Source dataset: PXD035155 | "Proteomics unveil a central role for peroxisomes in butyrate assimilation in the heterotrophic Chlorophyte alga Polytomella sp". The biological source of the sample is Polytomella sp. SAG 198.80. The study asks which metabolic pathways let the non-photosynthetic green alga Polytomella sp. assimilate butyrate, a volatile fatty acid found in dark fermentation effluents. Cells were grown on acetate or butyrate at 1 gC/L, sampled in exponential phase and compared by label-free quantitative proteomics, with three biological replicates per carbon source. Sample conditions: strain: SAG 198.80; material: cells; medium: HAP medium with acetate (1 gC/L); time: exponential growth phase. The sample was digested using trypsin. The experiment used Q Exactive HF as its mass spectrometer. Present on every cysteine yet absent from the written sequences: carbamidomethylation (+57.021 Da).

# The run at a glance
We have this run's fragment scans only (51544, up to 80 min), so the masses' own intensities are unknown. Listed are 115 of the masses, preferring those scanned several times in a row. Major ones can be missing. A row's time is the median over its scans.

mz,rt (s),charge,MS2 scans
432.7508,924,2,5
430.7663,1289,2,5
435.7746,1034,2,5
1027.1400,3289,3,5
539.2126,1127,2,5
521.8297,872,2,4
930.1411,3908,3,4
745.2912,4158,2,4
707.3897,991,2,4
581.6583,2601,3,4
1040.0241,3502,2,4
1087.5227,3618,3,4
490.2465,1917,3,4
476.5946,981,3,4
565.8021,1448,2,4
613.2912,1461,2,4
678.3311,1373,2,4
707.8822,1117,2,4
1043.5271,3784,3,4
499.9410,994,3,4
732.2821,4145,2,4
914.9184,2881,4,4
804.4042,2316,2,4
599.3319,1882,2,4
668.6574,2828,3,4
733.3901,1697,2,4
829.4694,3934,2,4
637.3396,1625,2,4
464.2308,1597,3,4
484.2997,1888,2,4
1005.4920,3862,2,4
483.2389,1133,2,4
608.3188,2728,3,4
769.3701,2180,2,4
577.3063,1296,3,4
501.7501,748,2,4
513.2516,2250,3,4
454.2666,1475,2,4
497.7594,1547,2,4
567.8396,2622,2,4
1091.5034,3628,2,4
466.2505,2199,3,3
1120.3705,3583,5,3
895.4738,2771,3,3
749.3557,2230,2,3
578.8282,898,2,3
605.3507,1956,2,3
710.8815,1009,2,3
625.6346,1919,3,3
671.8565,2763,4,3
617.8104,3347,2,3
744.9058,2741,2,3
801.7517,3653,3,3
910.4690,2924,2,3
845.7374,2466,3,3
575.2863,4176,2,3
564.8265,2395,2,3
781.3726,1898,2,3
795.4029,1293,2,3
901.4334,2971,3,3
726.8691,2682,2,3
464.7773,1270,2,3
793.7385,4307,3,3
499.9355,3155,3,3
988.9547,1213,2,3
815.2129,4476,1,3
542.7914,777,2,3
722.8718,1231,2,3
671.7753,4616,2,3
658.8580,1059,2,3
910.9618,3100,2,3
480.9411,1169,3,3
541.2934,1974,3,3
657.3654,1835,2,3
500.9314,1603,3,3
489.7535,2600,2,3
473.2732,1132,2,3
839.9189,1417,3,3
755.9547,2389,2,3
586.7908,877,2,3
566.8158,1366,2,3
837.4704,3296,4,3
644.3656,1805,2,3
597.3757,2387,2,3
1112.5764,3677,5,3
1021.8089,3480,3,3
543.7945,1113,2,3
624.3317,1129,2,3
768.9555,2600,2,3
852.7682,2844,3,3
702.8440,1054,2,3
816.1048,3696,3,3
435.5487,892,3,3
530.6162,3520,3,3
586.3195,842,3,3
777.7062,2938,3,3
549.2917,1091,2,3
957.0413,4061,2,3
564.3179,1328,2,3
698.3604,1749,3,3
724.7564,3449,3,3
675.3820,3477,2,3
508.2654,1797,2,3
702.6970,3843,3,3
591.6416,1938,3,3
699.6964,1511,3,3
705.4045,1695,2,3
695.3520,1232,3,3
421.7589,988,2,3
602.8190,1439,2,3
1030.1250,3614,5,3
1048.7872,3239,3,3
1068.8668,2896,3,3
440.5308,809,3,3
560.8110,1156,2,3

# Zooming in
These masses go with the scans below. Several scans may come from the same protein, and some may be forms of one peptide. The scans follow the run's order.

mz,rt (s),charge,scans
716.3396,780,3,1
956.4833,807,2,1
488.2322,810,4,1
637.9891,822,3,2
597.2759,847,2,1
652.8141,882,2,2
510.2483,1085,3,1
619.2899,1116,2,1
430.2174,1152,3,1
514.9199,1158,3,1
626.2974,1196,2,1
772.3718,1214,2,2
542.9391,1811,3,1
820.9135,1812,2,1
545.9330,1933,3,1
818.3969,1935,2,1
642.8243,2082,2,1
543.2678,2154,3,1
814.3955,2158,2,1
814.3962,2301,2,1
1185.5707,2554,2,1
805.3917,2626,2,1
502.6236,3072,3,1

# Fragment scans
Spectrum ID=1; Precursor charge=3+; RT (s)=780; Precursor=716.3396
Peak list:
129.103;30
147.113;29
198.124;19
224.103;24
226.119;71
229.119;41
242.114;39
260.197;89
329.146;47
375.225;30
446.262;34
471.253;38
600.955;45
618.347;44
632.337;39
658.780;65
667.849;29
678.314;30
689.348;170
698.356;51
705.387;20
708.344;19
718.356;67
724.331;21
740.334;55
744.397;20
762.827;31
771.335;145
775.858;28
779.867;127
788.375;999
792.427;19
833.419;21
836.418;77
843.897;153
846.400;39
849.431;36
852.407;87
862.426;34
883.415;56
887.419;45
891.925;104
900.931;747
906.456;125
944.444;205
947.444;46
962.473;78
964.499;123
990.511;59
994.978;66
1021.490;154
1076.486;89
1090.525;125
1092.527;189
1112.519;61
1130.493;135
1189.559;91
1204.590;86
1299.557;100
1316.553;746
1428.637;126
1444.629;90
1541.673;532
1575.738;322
Explained peaks: 147.113: y1 +K, 260.197: y2 +L, 375.225: y3 +D, 446.262: y4 +A, 689.348: y7 +GGE, 836.418: y8 +F, 1575.738: y14, 788.375: y14(2+), 852.407: y15(2+) +Q, 900.931: y16(2+) +P, 944.444: y17(2+) +S, 994.978: y18(2+) +T, 129.103: y1-H2O, 779.867: y14-NH3(2+), 843.897: y15-NH3(2+), 891.925: y16-H2O(2+), 242.114: b3-H2O, 329.146: b4-H2O, 198.124: internal PQ-CO, 226.119: internal PQ, 229.119: internal DL, 740.334: internal PERENN
Matches: {"GTTSPQPERENNFGGEADLK": "near certain"}
Source protein: Aconitase/3-isopropylmalate dehydratase large subunit alpha/beta/alpha domain-containing protein (PPAR00522_LOCUS18566, A0A7S0YM73, Polytomella parva)

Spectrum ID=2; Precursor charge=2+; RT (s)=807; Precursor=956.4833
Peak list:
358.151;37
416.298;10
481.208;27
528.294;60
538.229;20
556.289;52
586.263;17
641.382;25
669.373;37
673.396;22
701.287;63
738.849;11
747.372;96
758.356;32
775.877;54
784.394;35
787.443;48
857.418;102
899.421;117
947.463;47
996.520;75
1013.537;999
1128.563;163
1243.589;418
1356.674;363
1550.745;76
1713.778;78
Explained peaks: 416.298: y3 +LKR, 673.396: y5 +QE, 787.443: y6 +N, 1013.537: y8 +PE, 1128.563: y9 +D, 1243.589: y10 +D, 1356.674: y11 +L, 747.372: y12(2+) +H, 1550.745: y13 +G, 775.877: y13(2+), 857.418: y14(2+) +Y, 556.289: b5, 669.373: b6 +L, 784.394: b7 +D, 899.421: b8 +D, 996.520: y8-NH3, 738.849: y12-NH3(2+), 528.294: a5, 947.463: prec-H2O(2+), 358.151: internal YGH
Matches: {"VVYGHLDDPENQELKR": "near certain"}
Source protein: Aconitase/3-isopropylmalate dehydratase large subunit alpha/beta/alpha domain-containing protein (PPAR00522_LOCUS18566, A0A7S0YM73, Polytomella parva)

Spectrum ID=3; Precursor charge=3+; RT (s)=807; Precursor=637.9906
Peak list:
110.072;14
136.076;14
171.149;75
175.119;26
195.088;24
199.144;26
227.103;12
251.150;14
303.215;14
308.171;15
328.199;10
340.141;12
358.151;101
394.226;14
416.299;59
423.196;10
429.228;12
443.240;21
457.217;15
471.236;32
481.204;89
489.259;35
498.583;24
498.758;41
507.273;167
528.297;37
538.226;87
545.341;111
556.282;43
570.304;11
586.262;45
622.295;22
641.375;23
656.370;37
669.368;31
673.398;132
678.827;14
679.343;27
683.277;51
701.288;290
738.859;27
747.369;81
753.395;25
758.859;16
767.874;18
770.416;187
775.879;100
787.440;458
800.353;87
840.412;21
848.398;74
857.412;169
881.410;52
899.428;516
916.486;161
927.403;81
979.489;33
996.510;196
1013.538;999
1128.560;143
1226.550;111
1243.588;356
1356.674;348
The same neutral mass as scan 2, in a different charge state and at about the same time. The peaks in common include that scan's y6, y8, y9, y10, y11, y12(2+), y13(2+) and y14(2+).
Explained peaks: 175.119: y1 +R, 303.215: y2 +K, 416.299: y3 +L, 545.341: y4 +E, 673.398: y5 +Q, 787.440: y6 +N, 394.226: y6(2+), 916.486: y7 +E, 1013.538: y8 +P, 507.273: y8(2+), 1128.560: y9 +D, 1243.588: y10 +D, 622.295: y10(2+), 1356.674: y11 +L, 747.369: y12(2+) +H, 775.879: y13(2+) +G, 857.412: y14(2+) +Y, 199.144: b2 +VV, 556.282: b5 +YGH, 669.368: b6 +L, 899.428: b8 +DD, 656.370: y5-NH3, 328.199: y5-H2O(2+), 770.416: y6-NH3, 996.510: y8-NH3, 498.758: y8-NH3(2+), 1226.550: y10-NH3, 738.859: y12-NH3(2+), 848.398: y14-H2O(2+), 881.410: b8-H2O, 171.149: a2, 528.297: a5, 641.375: a6, 195.088: internal GH, 227.103: internal PE, 251.150: internal HL, 308.171: internal GHL, 358.151: internal YGH, 423.196: internal GHLD, 457.217: internal VYGH, 471.236: internal YGHL, 481.204: internal HLDD, 110.072: Imm-H, 136.076: Imm-Y
Matches: {"VVYGHLDDPENQELKR": "near certain"}
Source protein: Aconitase/3-isopropylmalate dehydratase large subunit alpha/beta/alpha domain-containing protein (PPAR00522_LOCUS18566, A0A7S0YM73, Polytomella parva)

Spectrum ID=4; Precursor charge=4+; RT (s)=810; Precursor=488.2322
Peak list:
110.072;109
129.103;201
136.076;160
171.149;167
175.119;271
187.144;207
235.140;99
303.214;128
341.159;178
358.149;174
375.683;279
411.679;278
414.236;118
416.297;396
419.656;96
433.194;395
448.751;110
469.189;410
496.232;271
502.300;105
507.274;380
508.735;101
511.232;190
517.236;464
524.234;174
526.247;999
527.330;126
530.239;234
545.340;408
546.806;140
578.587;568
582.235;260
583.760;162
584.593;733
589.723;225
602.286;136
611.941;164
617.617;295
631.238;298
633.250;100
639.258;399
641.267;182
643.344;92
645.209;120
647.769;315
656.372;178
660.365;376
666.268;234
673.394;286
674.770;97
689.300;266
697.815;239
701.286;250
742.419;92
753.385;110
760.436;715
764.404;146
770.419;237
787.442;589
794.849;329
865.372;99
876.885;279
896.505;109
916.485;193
Against scan 2, the neutral mass is about 37.95 Da heavier. Recurring here: that scan's y3, y5 and y6. Shifted by that mass, divided by the ion's charge: scan 2's y13(2+) to 794.849.
Explained peaks: 175.119: y1 +R, 303.214: y2 +K, 416.297: y3 +L, 545.340: y4 +E, 673.394: y5 +Q, 787.442: y6 +N, 916.485: y7 +E, 507.274: y8(2+) +P, 583.760: y9(2+) +D[Cation:K], 641.267: y10(2+) +D, 697.815: y11(2+) +L, 511.232: y12(3+) +H, 794.849: y13(2+) +G, 530.239: y13(3+), 584.593: y14(3+) +Y, 617.617: y15(3+) +V, 469.189: b8(2+), 582.235: b10(2+) +PE, 639.258: b11(2+) +N, 527.330: y4-H2O, 656.372: y5-NH3, 770.419: y6-NH3, 689.300: y11-NH3(2+), 171.149: a2, 358.149: internal YGH, 110.072: Imm-H, 136.076: Imm-Y
Matches: {"VVYGHLDDPENQELKR with a potassium ion in place of a proton (+37.956 Da); the site is not settled": "very likely"}
Source protein: Aconitase/3-isopropylmalate dehydratase large subunit alpha/beta/alpha domain-containing protein (PPAR00522_LOCUS18566, A0A7S0YM73, Polytomella parva)

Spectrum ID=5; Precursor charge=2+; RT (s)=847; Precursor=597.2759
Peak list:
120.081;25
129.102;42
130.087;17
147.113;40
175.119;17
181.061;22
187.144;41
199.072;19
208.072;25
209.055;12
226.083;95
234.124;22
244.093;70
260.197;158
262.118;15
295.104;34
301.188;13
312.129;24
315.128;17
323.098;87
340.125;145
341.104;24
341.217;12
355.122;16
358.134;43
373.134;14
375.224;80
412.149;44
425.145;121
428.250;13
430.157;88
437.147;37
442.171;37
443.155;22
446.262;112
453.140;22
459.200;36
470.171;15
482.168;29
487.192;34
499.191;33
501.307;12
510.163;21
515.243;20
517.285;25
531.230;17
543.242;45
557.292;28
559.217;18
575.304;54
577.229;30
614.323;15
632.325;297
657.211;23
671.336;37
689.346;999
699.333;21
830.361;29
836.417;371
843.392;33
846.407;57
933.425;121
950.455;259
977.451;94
Compared with scan 1, this peptide measures about 953.46 Da lighter. Recurring here: that scan's y1, y2, y3, y4, y7 and y8.
Explained peaks: 147.113: y1 +K, 260.197: y2 +L, 375.224: y3 +D, 446.262: y4 +A, 575.304: y5 +E, 632.325: y6 +G, 689.346: y7 +G, 836.417: y8 +F, 950.455: y9 +N, 244.093: b2 +EN, 358.134: b3 +N, 129.102: y1-H2O, 130.087: y1-NH3, 428.250: y4-H2O, 557.292: y5-H2O, 671.336: y7-H2O, 933.425: y9-NH3, 226.083: b2-H2O, 340.125: b3-H2O, 487.192: b4-H2O, 234.124: internal NF-CO, 262.118: internal NF, 315.128: internal GGEA, 373.134: internal GEAD, 120.081: Imm-F
Matches: {"ENNFGGEADLK": "near certain"}
Source protein: Aconitase/3-isopropylmalate dehydratase large subunit alpha/beta/alpha domain-containing protein (PPAR00522_LOCUS18566, A0A7S0YM73, Polytomella parva)

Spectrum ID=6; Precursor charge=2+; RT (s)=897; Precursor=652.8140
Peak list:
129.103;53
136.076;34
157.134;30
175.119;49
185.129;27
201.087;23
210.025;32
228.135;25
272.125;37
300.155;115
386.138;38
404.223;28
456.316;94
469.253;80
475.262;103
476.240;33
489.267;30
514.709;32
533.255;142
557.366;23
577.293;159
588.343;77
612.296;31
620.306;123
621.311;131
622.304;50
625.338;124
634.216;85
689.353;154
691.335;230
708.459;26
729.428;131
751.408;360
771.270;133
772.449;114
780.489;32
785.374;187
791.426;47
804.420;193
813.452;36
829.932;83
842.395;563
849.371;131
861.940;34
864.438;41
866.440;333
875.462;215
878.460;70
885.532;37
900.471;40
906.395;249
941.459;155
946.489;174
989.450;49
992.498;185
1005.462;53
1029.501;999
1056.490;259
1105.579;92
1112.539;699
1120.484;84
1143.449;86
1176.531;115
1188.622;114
Explained peaks: 175.119: y1 +R, 404.223: y4 +ATG, 475.262: y5 +A, 588.343: y6 +L, 751.408: y7 +Y, 866.440: y8 +D, 1029.501: y9 +Y, 1176.531: y10 +M[Oxidation], 1112.539: y10-CH4SO, 136.076: Imm-Y
Matches: {"KM[Oxidation]YDYLAATGR": "near certain"}
Source protein: Aconitase/3-isopropylmalate dehydratase large subunit alpha/beta/alpha domain-containing protein (PPAR00522_LOCUS18566, A0A7S0YM73, Polytomella parva)

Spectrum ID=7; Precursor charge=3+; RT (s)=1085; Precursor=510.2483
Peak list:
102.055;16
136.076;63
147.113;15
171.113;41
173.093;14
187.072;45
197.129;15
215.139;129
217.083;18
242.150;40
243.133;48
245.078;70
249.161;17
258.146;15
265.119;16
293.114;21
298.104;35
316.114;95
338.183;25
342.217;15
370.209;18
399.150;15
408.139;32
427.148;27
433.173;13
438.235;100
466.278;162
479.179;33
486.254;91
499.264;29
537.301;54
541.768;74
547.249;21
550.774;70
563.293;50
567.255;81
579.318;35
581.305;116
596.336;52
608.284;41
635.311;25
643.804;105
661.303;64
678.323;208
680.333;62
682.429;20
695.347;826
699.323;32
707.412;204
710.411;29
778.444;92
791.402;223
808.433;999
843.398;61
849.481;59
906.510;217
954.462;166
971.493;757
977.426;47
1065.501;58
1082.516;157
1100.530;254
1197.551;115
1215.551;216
Explained peaks: 147.113: y1 +K, 466.278: y3 +RY, 581.305: y4 +D, 695.347: y5 +N, 808.433: y6 +L, 971.493: y7 +Y, 486.254: y7(2+), 1100.530: y8 +E, 550.774: y8(2+), 1215.551: y9 +D, 608.284: y9(2+), 643.804: y10(2+) +A, 243.133: b2 +LE, 563.293: y4-H2O, 678.323: y5-NH3, 791.402: y6-NH3, 954.462: y7-NH3, 1082.516: y8-H2O, 541.768: y8-H2O(2+), 1197.551: y9-H2O, 699.323: y11-H2O(2+), 215.139: a2, 187.072: internal AD, 217.083: internal DE-CO, 245.078: internal DE, 265.119: internal EY-CO, 293.114: internal EY, 298.104: internal EAD-H2O, 316.114: internal EAD, 408.139: internal DEY, 479.179: internal ADEY, 499.264: internal LNDR, 102.055: Imm-E, 136.076: Imm-Y
Matches: {"LEADEYLNDRYK": "near certain"}
Source protein: a variant or close relative of Aconitase/3-isopropylmalate dehydratase large subunit alpha/beta/alpha domain-containing protein (PPAR00522_LOCUS18566, A0A7S0YM73, Polytomella parva)
Apparently also in the isolation window: LGAAGLVYQK (2+), giving 171.113: b2, 242.150: b3, 370.209: b5, 438.235: y3, 537.301: y4, 707.412: y6, 778.444: y7, 849.481: y8, 906.510: y9

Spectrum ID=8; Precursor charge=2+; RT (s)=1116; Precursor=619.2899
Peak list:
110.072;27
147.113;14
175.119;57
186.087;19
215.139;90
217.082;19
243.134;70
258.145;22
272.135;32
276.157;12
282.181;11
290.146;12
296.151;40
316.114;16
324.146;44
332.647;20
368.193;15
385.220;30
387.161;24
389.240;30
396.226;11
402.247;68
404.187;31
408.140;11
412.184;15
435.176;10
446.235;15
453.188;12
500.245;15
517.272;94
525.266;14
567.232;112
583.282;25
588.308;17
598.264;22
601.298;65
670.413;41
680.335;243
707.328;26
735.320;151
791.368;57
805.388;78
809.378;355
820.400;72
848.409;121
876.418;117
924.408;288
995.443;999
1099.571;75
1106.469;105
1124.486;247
Relative to scan 7, the neutral mass is about 291.16 Da lighter. Shared peaks include scan 7's b2. Moved by the same mass: that scan's y3 to 175.119 (y1 here), y4 to 290.146 (y2 here), y5 to 404.187 (y3 here), y6 to 517.272 (y4 here), y7 to 680.335 (y5 here).
Explained peaks: 175.119: y1 +R, 290.146: y2 +D, 404.187: y3 +N, 517.272: y4 +L, 680.335: y5 +Y, 809.378: y6 +E, 924.408: y7 +D, 995.443: y8 +A, 1124.486: y9 +E, 243.134: b2 +LE, 272.135: y2-H2O, 387.161: y3-NH3, 500.245: y4-NH3, 791.368: y6-H2O, 1106.469: y9-H2O, 215.139: a2, 316.114: internal EAD, 408.140: internal DEY
Matches: {"LEADEYLNDR": "near certain"}
Source protein: a variant or close relative of Aconitase/3-isopropylmalate dehydratase large subunit alpha/beta/alpha domain-containing protein (PPAR00522_LOCUS18566, A0A7S0YM73, Polytomella parva)

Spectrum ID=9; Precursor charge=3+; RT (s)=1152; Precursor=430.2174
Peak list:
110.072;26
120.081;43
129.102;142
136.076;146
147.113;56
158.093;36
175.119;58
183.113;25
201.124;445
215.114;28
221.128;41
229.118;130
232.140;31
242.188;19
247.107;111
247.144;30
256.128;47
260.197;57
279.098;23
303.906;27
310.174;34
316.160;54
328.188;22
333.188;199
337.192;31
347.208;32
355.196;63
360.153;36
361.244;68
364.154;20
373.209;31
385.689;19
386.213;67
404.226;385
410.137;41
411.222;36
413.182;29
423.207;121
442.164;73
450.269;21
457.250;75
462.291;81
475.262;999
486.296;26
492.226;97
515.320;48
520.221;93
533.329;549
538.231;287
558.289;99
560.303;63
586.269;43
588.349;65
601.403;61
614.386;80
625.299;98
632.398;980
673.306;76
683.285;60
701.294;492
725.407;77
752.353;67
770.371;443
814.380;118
Relative to scan 6, the neutral mass is about 15.98 Da lighter. Shared peaks include that scan's y1, y4, y5 and y6.
Explained peaks: 175.119: y1 +R, 232.140: y2 +G, 333.188: y3 +T, 404.226: y4 +A, 475.262: y5 +A, 588.349: y6 +L, 423.207: b3 +KMY, 538.231: b4 +D, 701.294: b5 +Y, 814.380: b6 +L, 158.093: y1-NH3, 215.114: y2-NH3, 316.160: y3-NH3, 386.213: y4-H2O, 457.250: y5-H2O, 520.221: b4-H2O, 683.285: b5-H2O, 673.306: a5, 279.098: internal YD, 410.137: internal MYD, 442.164: internal YDY, 136.076: Imm-Y
Matches: {"KMYDYLAATGR": "near certain"}
Source protein: Aconitase/3-isopropylmalate dehydratase large subunit alpha/beta/alpha domain-containing protein (PPAR00522_LOCUS18566, A0A7S0YM73, Polytomella parva)

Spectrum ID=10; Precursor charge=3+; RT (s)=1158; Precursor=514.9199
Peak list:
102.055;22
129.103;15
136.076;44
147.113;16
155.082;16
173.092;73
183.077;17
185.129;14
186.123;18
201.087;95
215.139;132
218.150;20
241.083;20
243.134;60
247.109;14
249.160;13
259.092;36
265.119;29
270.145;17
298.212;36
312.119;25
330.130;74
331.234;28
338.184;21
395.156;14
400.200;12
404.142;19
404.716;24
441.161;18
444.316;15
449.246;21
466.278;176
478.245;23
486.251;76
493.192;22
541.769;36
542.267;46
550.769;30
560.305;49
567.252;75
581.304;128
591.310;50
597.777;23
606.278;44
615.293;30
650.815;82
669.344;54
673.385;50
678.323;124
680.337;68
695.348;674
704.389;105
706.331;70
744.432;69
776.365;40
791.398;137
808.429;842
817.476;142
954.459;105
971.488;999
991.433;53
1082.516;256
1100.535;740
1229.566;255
Explained peaks: 147.113: y1 +K, 466.278: y3 +RY, 581.304: y4 +D, 695.348: y5 +N, 808.429: y6 +L, 404.716: y6(2+), 971.488: y7 +Y, 486.251: y7(2+), 1100.535: y8 +E, 550.769: y8(2+), 1229.566: y9 +E, 615.293: y9(2+), 650.815: y10(2+) +A, 243.134: b2 +LE, 129.103: y1-H2O, 449.246: y3-NH3, 678.323: y5-NH3, 791.398: y6-NH3, 954.459: y7-NH3, 1082.516: y8-H2O, 541.769: y8-H2O(2+), 706.331: y11-H2O(2+), 215.139: a2, 173.092: internal EA-CO, 183.077: internal EA-H2O, 201.087: internal EA, 241.083: internal EE-H2O, 259.092: internal EE, 312.119: internal EAE-H2O, 330.130: internal EAE, 493.192: internal AEEY, 102.055: Imm-E, 136.076: Imm-Y, 542.267: y8-H2O(2+) isotope
Matches: {"LEAEEYLNDRYK": "near certain"}
Source protein: Aconitase/3-isopropylmalate dehydratase large subunit alpha/beta/alpha domain-containing protein (PPAR00522_LOCUS18566, A0A7S0YM73, Polytomella parva)

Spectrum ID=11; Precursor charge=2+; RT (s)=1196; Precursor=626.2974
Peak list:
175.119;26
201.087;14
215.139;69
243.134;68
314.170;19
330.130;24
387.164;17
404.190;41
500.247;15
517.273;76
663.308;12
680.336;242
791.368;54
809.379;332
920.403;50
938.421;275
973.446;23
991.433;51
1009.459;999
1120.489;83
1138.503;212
Against scan 10, this peptide measures about 291.16 Da lighter. Shared peaks include that scan's b2. Moved by the same mass: scan 10's y3 to 175.119 (y1 here), y5 to 404.190 (y3 here), y6 to 517.273 (y4 here), y7 to 680.336 (y5 here), y8 to 809.379 (y6 here).
Explained peaks: 175.119: y1 +R, 404.190: y3 +ND, 517.273: y4 +L, 680.336: y5 +Y, 809.379: y6 +E, 938.421: y7 +E, 1009.459: y8 +A, 1138.503: y9 +E, 243.134: b2 +LE, 314.170: b3 +A, 387.164: y3-NH3, 500.247: y4-NH3, 663.308: y5-NH3, 791.368: y6-H2O, 920.403: y7-H2O, 1120.489: y9-H2O, 215.139: a2, 201.087: internal EA, 330.130: internal EAE
Matches: {"LEAEEYLNDR": "near certain"}
Source protein: Aconitase/3-isopropylmalate dehydratase large subunit alpha/beta/alpha domain-containing protein (PPAR00522_LOCUS18566, A0A7S0YM73, Polytomella parva)

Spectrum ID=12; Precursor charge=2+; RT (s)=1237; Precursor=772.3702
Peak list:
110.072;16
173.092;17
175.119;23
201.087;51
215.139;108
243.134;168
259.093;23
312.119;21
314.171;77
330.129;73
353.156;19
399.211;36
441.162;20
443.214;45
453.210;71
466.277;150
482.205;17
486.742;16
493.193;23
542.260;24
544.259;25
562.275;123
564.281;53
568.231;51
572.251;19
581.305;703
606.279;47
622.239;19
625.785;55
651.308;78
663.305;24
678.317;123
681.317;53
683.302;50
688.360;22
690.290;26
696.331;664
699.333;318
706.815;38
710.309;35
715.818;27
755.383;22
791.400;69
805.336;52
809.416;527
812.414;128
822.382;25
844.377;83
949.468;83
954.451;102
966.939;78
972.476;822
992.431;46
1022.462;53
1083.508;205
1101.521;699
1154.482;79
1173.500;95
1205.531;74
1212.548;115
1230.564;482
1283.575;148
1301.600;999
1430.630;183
Relative to scan 10, the neutral mass is about 0.99 Da heavier. Recurring here: scan 10's b2, y3 and y4. Moved by the same mass, divided by the ion's charge: that scan's y5 to 696.331, y6 to 809.416, y7 to 972.476, y7(2+) to 486.742, y8 to 1101.521.
Explained peaks: 466.277: y3 +RYK, 581.305: y4 +D, 696.331: y5 +N[Deamidated], 809.416: y6 +L, 972.476: y7 +Y, 486.742: y7(2+), 1101.521: y8 +E, 1230.564: y9 +E, 1301.600: y10 +A, 651.308: y10(2+), 243.134: b2 +LE, 314.171: b3 +A, 443.214: b4 +E, 572.251: b5 +E, 564.281: y4-NH3, 678.317: y5-H2O, 791.400: y6-H2O, 1083.508: y8-H2O, 542.260: y8-H2O(2+), 1212.548: y9-H2O, 706.815: y11-H2O(2+), 215.139: a2, 544.259: a5, 173.092: internal EA-CO, 201.087: internal EA, 259.093: internal EE, 312.119: internal EAE-H2O, 330.129: internal EAE, 493.193: internal AEEY
Matches: {"LEAEEYLN[Deamidated]DRYK": "near certain"}
Source protein: Aconitase/3-isopropylmalate dehydratase large subunit alpha/beta/alpha domain-containing protein (PPAR00522_LOCUS18566, A0A7S0YM73, Polytomella parva)

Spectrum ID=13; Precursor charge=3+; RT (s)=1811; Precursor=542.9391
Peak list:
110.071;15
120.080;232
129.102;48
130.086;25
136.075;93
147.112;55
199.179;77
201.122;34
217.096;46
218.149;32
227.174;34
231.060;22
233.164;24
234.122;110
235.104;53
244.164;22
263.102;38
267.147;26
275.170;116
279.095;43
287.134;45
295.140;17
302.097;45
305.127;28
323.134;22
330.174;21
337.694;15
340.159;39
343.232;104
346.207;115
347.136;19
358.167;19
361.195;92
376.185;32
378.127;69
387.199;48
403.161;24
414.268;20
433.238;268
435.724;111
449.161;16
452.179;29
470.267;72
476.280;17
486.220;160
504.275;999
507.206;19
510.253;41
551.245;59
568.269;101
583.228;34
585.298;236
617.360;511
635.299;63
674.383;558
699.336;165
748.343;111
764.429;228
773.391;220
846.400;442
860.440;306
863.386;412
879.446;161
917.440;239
Explained peaks: 147.112: y1 +K, 218.149: y2 +A, 275.170: y3 +G, 346.207: y4 +A, 433.238: y5 +S, 504.275: y6 +A, 617.360: y7 +L, 764.429: y8 +F, 879.446: y9 +D, 585.298: b5, 863.386: b7 +YD, 129.102: y1-H2O, 130.086: y1-NH3, 201.122: y2-NH3, 340.159: b3-NH3, 235.104: b4-NH3(2+), 568.269: b5-NH3, 263.102: internal DF, 279.095: internal YD, 287.134: internal ASAG, 376.185: internal DFL, 507.206: internal EVYD, 120.080: Imm-F, 136.075: Imm-Y
Matches: {"NNKEVYDFLASAGAK": "near certain"}
Source protein: Aconitase/3-isopropylmalate dehydratase large subunit alpha/beta/alpha domain-containing protein (PPAR00522_LOCUS18566, A0A7S0YM73, Polytomella parva)

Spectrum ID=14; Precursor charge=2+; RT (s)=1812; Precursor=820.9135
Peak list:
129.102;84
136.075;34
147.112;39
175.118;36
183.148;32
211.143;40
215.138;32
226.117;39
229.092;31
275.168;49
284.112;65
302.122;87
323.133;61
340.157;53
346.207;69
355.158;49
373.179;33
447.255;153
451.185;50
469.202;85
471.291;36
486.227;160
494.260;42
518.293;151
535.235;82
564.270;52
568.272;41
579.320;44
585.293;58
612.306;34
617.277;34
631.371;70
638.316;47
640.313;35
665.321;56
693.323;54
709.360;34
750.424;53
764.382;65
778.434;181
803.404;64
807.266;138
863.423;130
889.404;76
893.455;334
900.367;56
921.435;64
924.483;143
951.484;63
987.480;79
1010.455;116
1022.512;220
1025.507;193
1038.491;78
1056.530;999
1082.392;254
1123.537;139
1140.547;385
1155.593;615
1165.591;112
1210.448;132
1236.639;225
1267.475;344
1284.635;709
Explained peaks: 147.112: y1 +K, 275.168: y3 +GA, 346.207: y4 +A, 447.255: y5 +T, 518.293: y6 +A, 631.371: y7 +L, 778.434: y8 +F, 893.455: y9 +D, 1056.530: y10 +Y, 1155.593: y11 +V, 1284.635: y12 +E, 229.092: b2 +NN, 486.227: b4 +KE, 585.293: b5 +V, 1010.455: b8 +YDF, 1123.537: b9 +L, 129.102: y1-H2O, 340.157: b3-NH3, 469.202: b4-NH3, 568.272: b5-NH3, 136.075: Imm-Y
Matches: {"NNKEVYDFLATAGAK": "near certain"}
Source protein: a variant or close relative of Aconitase/3-isopropylmalate dehydratase large subunit alpha/beta/alpha domain-containing protein (PPAR00522_LOCUS18566, A0A7S0YM73, Polytomella parva)

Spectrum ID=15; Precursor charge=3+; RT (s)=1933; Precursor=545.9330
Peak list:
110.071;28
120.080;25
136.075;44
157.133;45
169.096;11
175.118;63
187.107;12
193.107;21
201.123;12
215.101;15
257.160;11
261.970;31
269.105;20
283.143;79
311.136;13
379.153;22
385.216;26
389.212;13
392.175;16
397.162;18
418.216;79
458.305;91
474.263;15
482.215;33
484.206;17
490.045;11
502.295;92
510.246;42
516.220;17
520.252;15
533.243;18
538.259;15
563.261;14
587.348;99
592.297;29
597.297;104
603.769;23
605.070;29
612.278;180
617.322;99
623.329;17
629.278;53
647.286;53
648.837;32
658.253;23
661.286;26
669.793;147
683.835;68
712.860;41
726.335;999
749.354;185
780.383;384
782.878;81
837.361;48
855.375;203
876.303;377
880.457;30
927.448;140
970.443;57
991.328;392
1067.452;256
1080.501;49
Explained peaks: 175.118: y1 +R, 482.215: y3 +CF, 629.278: y4 +F, 726.335: y5 +P, 855.375: y6 +E, 1067.452: y8 +PD, 612.278: y9(2+) +R, 669.793: y10(2+) +D, 782.878: y12(2+) +LI, 837.361: y6-H2O, 603.769: y9-NH3(2+), 661.286: y10-NH3(2+), 157.133: a2, 385.216: internal IDR, 120.080: Imm-F
Matches: {"ALIDRPDEPFCFR": "near certain"}
Source protein: PUA domain-containing protein (PPAR00522_LOCUS5753, A0A7S0UQT4, Polytomella parva)
Apparently also in the isolation window: YFYDIVDR (2+), giving 311.136: b2, 389.212: y3, 502.295: y4, 617.322: y5, 780.383: y6, 927.448: y7

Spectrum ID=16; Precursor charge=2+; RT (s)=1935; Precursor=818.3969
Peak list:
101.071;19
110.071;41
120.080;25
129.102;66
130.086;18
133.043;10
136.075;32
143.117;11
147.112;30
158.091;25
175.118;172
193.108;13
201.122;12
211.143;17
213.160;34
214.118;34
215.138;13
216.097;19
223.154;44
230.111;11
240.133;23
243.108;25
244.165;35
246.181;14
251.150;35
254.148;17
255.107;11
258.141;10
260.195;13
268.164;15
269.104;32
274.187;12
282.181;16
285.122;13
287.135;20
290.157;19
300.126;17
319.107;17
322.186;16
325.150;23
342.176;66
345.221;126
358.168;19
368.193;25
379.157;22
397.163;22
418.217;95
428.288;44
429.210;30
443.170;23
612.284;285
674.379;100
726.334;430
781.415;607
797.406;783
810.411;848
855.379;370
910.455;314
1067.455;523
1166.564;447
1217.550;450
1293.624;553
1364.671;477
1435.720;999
The same neutral mass as scan 15, at another charge and at about the same time. Recurring here: that scan's y1, y5, y6, y8 and y9(2+).
Explained peaks: 175.118: y1 +R, 322.186: y2 +F, 726.334: y5 +PFC, 855.379: y6 +E, 1067.455: y8 +PD, 612.284: y9(2+) +R, 781.415: b7, 910.455: b8 +E, 158.091: y1-NH3, 120.080: Imm-F, 133.043: Imm-C(cam)
Matches: {"ALIDRPDEPFCFR": "near certain"}
Source protein: PUA domain-containing protein (PPAR00522_LOCUS5753, A0A7S0UQT4, Polytomella parva)

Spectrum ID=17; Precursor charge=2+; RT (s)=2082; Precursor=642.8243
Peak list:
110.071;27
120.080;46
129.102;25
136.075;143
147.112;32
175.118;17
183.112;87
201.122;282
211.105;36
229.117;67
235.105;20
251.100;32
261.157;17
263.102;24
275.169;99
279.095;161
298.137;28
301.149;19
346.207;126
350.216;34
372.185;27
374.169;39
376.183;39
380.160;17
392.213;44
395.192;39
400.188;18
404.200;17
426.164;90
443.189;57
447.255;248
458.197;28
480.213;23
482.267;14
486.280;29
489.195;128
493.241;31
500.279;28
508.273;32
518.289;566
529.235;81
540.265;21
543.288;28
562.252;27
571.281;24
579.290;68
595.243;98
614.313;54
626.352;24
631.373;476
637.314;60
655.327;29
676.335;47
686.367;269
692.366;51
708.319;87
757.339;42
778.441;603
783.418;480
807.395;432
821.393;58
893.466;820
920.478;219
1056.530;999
Compared with scan 14, the neutral mass is about 356.18 Da lighter. Recurring here: that scan's y3, y4, y5, y6, y7, y8, y9 and y10. Moved by the same mass: scan 14's b5 to 229.117 (b2 here).
Explained peaks: 147.112: y1 +K, 275.169: y3 +GA, 346.207: y4 +A, 447.255: y5 +T, 518.289: y6 +A, 631.373: y7 +L, 778.441: y8 +F, 893.466: y9 +D, 1056.530: y10 +Y, 229.117: b2 +EV, 129.102: y1-H2O, 500.279: y6-H2O, 211.105: b2-H2O, 374.169: b3-H2O, 489.195: b4-H2O, 201.122: a2, 235.105: internal DF-CO, 251.100: internal YD-CO, 261.157: internal FL, 263.102: internal DF, 279.095: internal YD, 301.149: internal ATAG, 376.183: internal DFL, 426.164: internal YDF, 120.080: Imm-F, 136.075: Imm-Y
Matches: {"EVYDFLATAGAK": "near certain"}
Source protein: a variant or close relative of Aconitase/3-isopropylmalate dehydratase large subunit alpha/beta/alpha domain-containing protein (PPAR00522_LOCUS18566, A0A7S0YM73, Polytomella parva)

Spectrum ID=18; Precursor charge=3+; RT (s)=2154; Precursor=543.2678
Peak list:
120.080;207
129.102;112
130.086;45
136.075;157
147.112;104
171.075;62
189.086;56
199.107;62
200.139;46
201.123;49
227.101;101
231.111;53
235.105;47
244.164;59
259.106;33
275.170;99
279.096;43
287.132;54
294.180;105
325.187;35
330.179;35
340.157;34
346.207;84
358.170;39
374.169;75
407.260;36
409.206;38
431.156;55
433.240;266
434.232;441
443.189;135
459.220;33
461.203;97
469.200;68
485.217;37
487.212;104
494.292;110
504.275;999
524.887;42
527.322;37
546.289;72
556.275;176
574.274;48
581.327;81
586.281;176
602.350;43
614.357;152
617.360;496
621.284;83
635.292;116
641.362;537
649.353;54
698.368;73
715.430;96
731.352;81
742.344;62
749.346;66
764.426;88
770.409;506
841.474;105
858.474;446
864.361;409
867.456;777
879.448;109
Compared with scan 13, the neutral mass is about 0.99 Da heavier. Shared peaks include that scan's y1, y3, y4, y5, y6, y7, y8 and y9. Shifted by that mass: that scan's b5 to 586.281, b7 to 864.361.
Explained peaks: 147.112: y1 +K, 275.170: y3 +GA, 346.207: y4 +A, 433.240: y5 +S, 504.275: y6 +A, 617.360: y7 +L, 764.426: y8 +F, 879.448: y9 +D, 358.170: b3 +N[Deamidated]NK, 487.212: b4 +E, 586.281: b5 +V, 749.346: b6 +Y, 864.361: b7 +D, 129.102: y1-H2O, 130.086: y1-NH3, 200.139: y2-H2O, 201.123: y2-NH3, 340.157: b3-H2O, 171.075: b3-NH3(2+), 469.200: b4-H2O, 235.105: b4-H2O(2+), 330.179: a3, 459.220: a4, 279.096: internal YD, 287.132: internal ASAG, 120.080: Imm-F, 136.075: Imm-Y
Matches: {"N[Deamidated]NKEVYDFLASAGAK": "toss-up", "NN[Deamidated]KEVYDFLASAGAK": "toss-up"}
The peaks do not settle the modification site.
Source protein: Aconitase/3-isopropylmalate dehydratase large subunit alpha/beta/alpha domain-containing protein (PPAR00522_LOCUS18566, A0A7S0YM73, Polytomella parva)

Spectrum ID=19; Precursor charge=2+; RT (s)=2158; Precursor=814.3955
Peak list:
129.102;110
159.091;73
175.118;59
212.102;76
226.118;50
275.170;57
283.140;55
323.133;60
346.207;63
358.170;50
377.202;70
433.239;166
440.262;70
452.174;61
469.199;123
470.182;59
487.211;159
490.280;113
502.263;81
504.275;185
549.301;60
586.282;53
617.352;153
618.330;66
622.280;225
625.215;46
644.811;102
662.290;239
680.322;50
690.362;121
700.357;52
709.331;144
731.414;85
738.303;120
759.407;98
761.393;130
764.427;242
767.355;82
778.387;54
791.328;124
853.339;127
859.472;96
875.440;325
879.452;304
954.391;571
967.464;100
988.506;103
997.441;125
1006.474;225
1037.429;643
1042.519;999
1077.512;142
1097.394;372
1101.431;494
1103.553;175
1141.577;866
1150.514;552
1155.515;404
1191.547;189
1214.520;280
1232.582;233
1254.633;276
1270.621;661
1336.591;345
Explained peaks: 275.170: y3 +GAK, 346.207: y4 +A, 433.239: y5 +S, 504.275: y6 +A, 617.352: y7 +L, 764.427: y8 +F, 879.452: y9 +D, 1042.519: y10 +Y, 1141.577: y11 +V, 1270.621: y12 +E, 358.170: b3 +NN[Deamidated]K, 487.211: b4 +E, 586.282: b5 +V, 129.102: y1-H2O, 469.199: b4-H2O, 470.182: b4-NH3, 1336.591: b12-NH3
Matches: {"NN[Deamidated]KEVYDFLASAGAK": "long shot", "N[Deamidated]NKEVYDFLASAGAK": "long shot"}
The peaks do not settle the modification site.
Source protein: Aconitase/3-isopropylmalate dehydratase large subunit alpha/beta/alpha domain-containing protein (PPAR00522_LOCUS18566, A0A7S0YM73, Polytomella parva), if the peptide is right

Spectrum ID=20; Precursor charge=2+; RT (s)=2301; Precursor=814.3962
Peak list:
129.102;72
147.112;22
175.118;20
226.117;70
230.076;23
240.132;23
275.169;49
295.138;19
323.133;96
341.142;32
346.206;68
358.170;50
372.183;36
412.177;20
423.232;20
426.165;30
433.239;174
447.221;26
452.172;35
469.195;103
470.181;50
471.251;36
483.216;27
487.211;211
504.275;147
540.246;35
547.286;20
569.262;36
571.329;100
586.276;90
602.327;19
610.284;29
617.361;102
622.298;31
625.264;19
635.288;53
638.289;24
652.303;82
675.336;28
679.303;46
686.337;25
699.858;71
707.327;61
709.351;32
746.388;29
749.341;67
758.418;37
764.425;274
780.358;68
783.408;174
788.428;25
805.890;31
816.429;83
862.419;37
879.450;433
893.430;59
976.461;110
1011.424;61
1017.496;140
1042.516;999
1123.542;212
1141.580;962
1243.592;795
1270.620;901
Compared with scan 13, the neutral mass is about 0.98 Da heavier. Shared peaks include that scan's y1, y3, y4, y5, y6, y7, y8 and y9. Shifted by that mass: scan 13's b5 to 586.276.
Explained peaks: 147.112: y1 +K, 275.169: y3 +GA, 346.206: y4 +A, 433.239: y5 +S, 504.275: y6 +A, 617.361: y7 +L, 764.425: y8 +F, 879.450: y9 +D, 1042.516: y10 +Y, 1141.580: y11 +V, 1270.620: y12 +E, 699.858: y13(2+) +K, 230.076: b2 +NN[Deamidated], 358.170: b3 +K, 487.211: b4 +E, 586.276: b5 +V, 749.341: b6 +Y, 129.102: y1-H2O, 862.419: y9-NH3, 341.142: b3-NH3, 470.181: b4-NH3, 805.890: prec-NH3(2+), 426.165: internal YDF, 447.221: internal DFLA
Matches: {"NN[Deamidated]KEVYDFLASAGAK": "toss-up", "N[Deamidated]NKEVYDFLASAGAK": "toss-up"}
The peaks do not settle the modification site.
Source protein: Aconitase/3-isopropylmalate dehydratase large subunit alpha/beta/alpha domain-containing protein (PPAR00522_LOCUS18566, A0A7S0YM73, Polytomella parva)

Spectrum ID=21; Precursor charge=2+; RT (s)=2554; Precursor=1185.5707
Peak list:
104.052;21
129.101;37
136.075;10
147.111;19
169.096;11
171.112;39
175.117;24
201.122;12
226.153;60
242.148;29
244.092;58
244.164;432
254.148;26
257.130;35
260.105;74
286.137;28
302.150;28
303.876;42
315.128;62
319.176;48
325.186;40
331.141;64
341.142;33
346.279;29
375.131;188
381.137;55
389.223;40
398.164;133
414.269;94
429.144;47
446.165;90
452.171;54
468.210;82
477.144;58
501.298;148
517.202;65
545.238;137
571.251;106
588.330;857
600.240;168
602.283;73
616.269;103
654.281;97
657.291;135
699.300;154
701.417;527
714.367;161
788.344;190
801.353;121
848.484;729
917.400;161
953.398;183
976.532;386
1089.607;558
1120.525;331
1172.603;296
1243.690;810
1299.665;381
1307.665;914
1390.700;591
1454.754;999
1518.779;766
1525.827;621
Explained peaks: 147.111: y1 +K, 244.164: y2 +P, 414.269: y4 +GL, 501.298: y5 +S, 588.330: y6 +S, 701.417: y7 +I, 848.484: y8 +F, 976.532: y9 +Q, 1089.607: y10 +L, 1454.754: y13 +M[Oxidation]AM[Oxidation], 171.112: b2 +VA, 302.150: b3 +M, 545.238: b5 +QD, 616.269: b6 +A, 788.344: b8 +TA, 129.101: y1-H2O, 226.153: y2-H2O, 1243.690: y12-CH4SO, 699.300: b7-H2O, 315.128: internal QDA, 331.141: internal AMQ, 375.131: internal MQD, 446.165: internal AMQD, 104.052: Imm-M
Matches: {"VAMQDATAQM[Oxidation]AM[Oxidation]LQFISSGLPK": "near certain"}
Source protein: Aconitase/3-isopropylmalate dehydratase large subunit alpha/beta/alpha domain-containing protein (PPAR00522_LOCUS18566, A0A7S0YM73, Polytomella parva)

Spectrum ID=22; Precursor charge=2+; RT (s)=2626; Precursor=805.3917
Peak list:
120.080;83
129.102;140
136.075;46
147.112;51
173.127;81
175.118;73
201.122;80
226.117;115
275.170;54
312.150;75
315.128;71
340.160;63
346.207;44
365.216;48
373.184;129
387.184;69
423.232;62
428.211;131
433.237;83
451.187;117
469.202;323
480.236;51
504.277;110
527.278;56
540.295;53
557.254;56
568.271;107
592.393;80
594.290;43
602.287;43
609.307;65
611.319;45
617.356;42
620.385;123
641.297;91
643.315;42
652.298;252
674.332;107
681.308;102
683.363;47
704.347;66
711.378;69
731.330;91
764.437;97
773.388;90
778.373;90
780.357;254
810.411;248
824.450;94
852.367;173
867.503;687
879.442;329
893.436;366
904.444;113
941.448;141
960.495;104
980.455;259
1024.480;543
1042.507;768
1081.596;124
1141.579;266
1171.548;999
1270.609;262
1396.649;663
Explained peaks: 147.112: y1 +K, 275.170: y3 +GA, 346.207: y4 +A, 433.237: y5 +S, 504.277: y6 +A, 617.356: y7 +L, 764.437: y8 +F, 879.442: y9 +D, 1042.507: y10 +Y, 1141.579: y11 +V, 1270.609: y12 +E, 340.160: b3 +N[Ammonia-loss]NK, 469.202: b4 +E, 568.271: b5 +V, 731.330: b6 +Y, 129.102: y1-H2O, 201.122: y2-NH3, 451.187: b4-H2O, 120.080: Imm-F, 136.075: Imm-Y
Matches: {"N[Ammonia-loss]NKEVYDFLASAGAK": "long shot", "NN[Ammonia-loss]KEVYDFLASAGAK": "long shot"}
The peaks do not settle the modification site.
Source protein: Aconitase/3-isopropylmalate dehydratase large subunit alpha/beta/alpha domain-containing protein (PPAR00522_LOCUS18566, A0A7S0YM73, Polytomella parva), if the peptide is right

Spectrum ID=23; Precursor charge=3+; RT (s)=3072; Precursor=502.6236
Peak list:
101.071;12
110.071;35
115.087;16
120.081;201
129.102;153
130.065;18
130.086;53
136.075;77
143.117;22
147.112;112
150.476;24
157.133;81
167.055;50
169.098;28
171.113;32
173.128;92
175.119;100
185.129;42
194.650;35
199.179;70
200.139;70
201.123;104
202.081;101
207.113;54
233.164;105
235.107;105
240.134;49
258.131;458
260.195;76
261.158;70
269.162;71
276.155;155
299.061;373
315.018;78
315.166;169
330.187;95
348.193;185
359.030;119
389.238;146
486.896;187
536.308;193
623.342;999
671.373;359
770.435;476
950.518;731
Explained peaks: 147.112: y1 +K, 276.155: y2 +E, 389.238: y3 +L, 536.308: y4 +F, 623.342: y5 +S, 950.518: y8 +DVL, 201.123: b2 +LS, 315.166: b3 +N, 671.373: b6 +IKD, 770.435: b7 +V, 129.102: y1-H2O, 130.086: y1-NH3, 173.128: a2, 202.081: internal SN, 207.113: internal SF-CO, 233.164: internal FL-CO, 235.107: internal SF, 261.158: internal FL, 348.193: internal LSF, 120.081: Imm-F
Matches: {"LSNIKDVLSFLEK": "near certain"}
Source protein: Uncharacterized protein (PPAR00522_LOCUS19591, A0A7S0VJF9, Polytomella parva)

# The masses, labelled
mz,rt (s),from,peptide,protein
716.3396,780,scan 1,GTTSPQPERENNFGGEADLK,Aconitase/3-isopropylmalate dehydratase large subunit alpha/beta/alpha domain-containing protein (A0A7S0YM73)
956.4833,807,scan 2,VVYGHLDDPENQELKR,Aconitase/3-isopropylmalate dehydratase large subunit alpha/beta/alpha domain-containing protein (A0A7S0YM73)
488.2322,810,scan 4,"VVYGHLDDPENQELKR and a potassium ion in place of a proton (+37.956 Da), position not fixed by the fragments",Aconitase/3-isopropylmalate dehydratase large subunit alpha/beta/alpha domain-containing protein (A0A7S0YM73)
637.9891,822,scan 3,VVYGHLDDPENQELKR,Aconitase/3-isopropylmalate dehydratase large subunit alpha/beta/alpha domain-containing protein (A0A7S0YM73)
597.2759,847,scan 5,ENNFGGEADLK,Aconitase/3-isopropylmalate dehydratase large subunit alpha/beta/alpha domain-containing protein (A0A7S0YM73)
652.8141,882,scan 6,KM[Oxidation]YDYLAATGR,Aconitase/3-isopropylmalate dehydratase large subunit alpha/beta/alpha domain-containing protein (A0A7S0YM73)
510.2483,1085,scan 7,LEADEYLNDRYK,a variant or close relative of Aconitase/3-isopropylmalate dehydratase large subunit alpha/beta/alpha domain-containing protein (A0A7S0YM73)
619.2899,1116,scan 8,LEADEYLNDR,a variant or close relative of Aconitase/3-isopropylmalate dehydratase large subunit alpha/beta/alpha domain-containing protein (A0A7S0YM73)
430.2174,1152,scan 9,KMYDYLAATGR,Aconitase/3-isopropylmalate dehydratase large subunit alpha/beta/alpha domain-containing protein (A0A7S0YM73)
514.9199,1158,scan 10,LEAEEYLNDRYK,Aconitase/3-isopropylmalate dehydratase large subunit alpha/beta/alpha domain-containing protein (A0A7S0YM73)
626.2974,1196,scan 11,LEAEEYLNDR,Aconitase/3-isopropylmalate dehydratase large subunit alpha/beta/alpha domain-containing protein (A0A7S0YM73)
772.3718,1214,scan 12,LEAEEYLN[Deamidated]DRYK,Aconitase/3-isopropylmalate dehydratase large subunit alpha/beta/alpha domain-containing protein (A0A7S0YM73)
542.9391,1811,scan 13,NNKEVYDFLASAGAK,Aconitase/3-isopropylmalate dehydratase large subunit alpha/beta/alpha domain-containing protein (A0A7S0YM73)
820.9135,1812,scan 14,NNKEVYDFLATAGAK,a variant or close relative of Aconitase/3-isopropylmalate dehydratase large subunit alpha/beta/alpha domain-containing protein (A0A7S0YM73)
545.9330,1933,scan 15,ALIDRPDEPFCFR,PUA domain-containing protein (A0A7S0UQT4)
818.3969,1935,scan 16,ALIDRPDEPFCFR,PUA domain-containing protein (A0A7S0UQT4)
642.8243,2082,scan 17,EVYDFLATAGAK,a variant or close relative of Aconitase/3-isopropylmalate dehydratase large subunit alpha/beta/alpha domain-containing protein (A0A7S0YM73)
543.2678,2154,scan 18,N[Deamidated]NKEVYDFLASAGAK (site uncertain),Aconitase/3-isopropylmalate dehydratase large subunit alpha/beta/alpha domain-containing protein (A0A7S0YM73)
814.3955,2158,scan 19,NN[Deamidated]KEVYDFLASAGAK (only a guess),"Aconitase/3-isopropylmalate dehydratase large subunit alpha/beta/alpha domain-containing protein (A0A7S0YM73), if the peptide is right"
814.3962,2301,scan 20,NN[Deamidated]KEVYDFLASAGAK (site uncertain),Aconitase/3-isopropylmalate dehydratase large subunit alpha/beta/alpha domain-containing protein (A0A7S0YM73)
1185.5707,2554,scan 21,VAMQDATAQM[Oxidation]AM[Oxidation]LQFISSGLPK,Aconitase/3-isopropylmalate dehydratase large subunit alpha/beta/alpha domain-containing protein (A0A7S0YM73)
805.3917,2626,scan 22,N[Ammonia-loss]NKEVYDFLASAGAK (only a guess),"Aconitase/3-isopropylmalate dehydratase large subunit alpha/beta/alpha domain-containing protein (A0A7S0YM73), if the peptide is right"
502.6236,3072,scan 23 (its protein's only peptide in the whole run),LSNIKDVLSFLEK,Uncharacterized protein (A0A7S0VJF9) (rests on one peptide)

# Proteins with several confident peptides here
- Scans 1, 2, 3, 4, 5, 6, 7, 8, 9, 10, 11, 12, 13, 14, 17, 18, 20 and 21: 12 peptides of Aconitase/3-isopropylmalate dehydratase large subunit alpha/beta/alpha domain-containing protein (PPAR00522_LOCUS18566, A0A7S0YM73, Polytomella parva) or of its close relatives. Scans 19 and 22 may belong here too.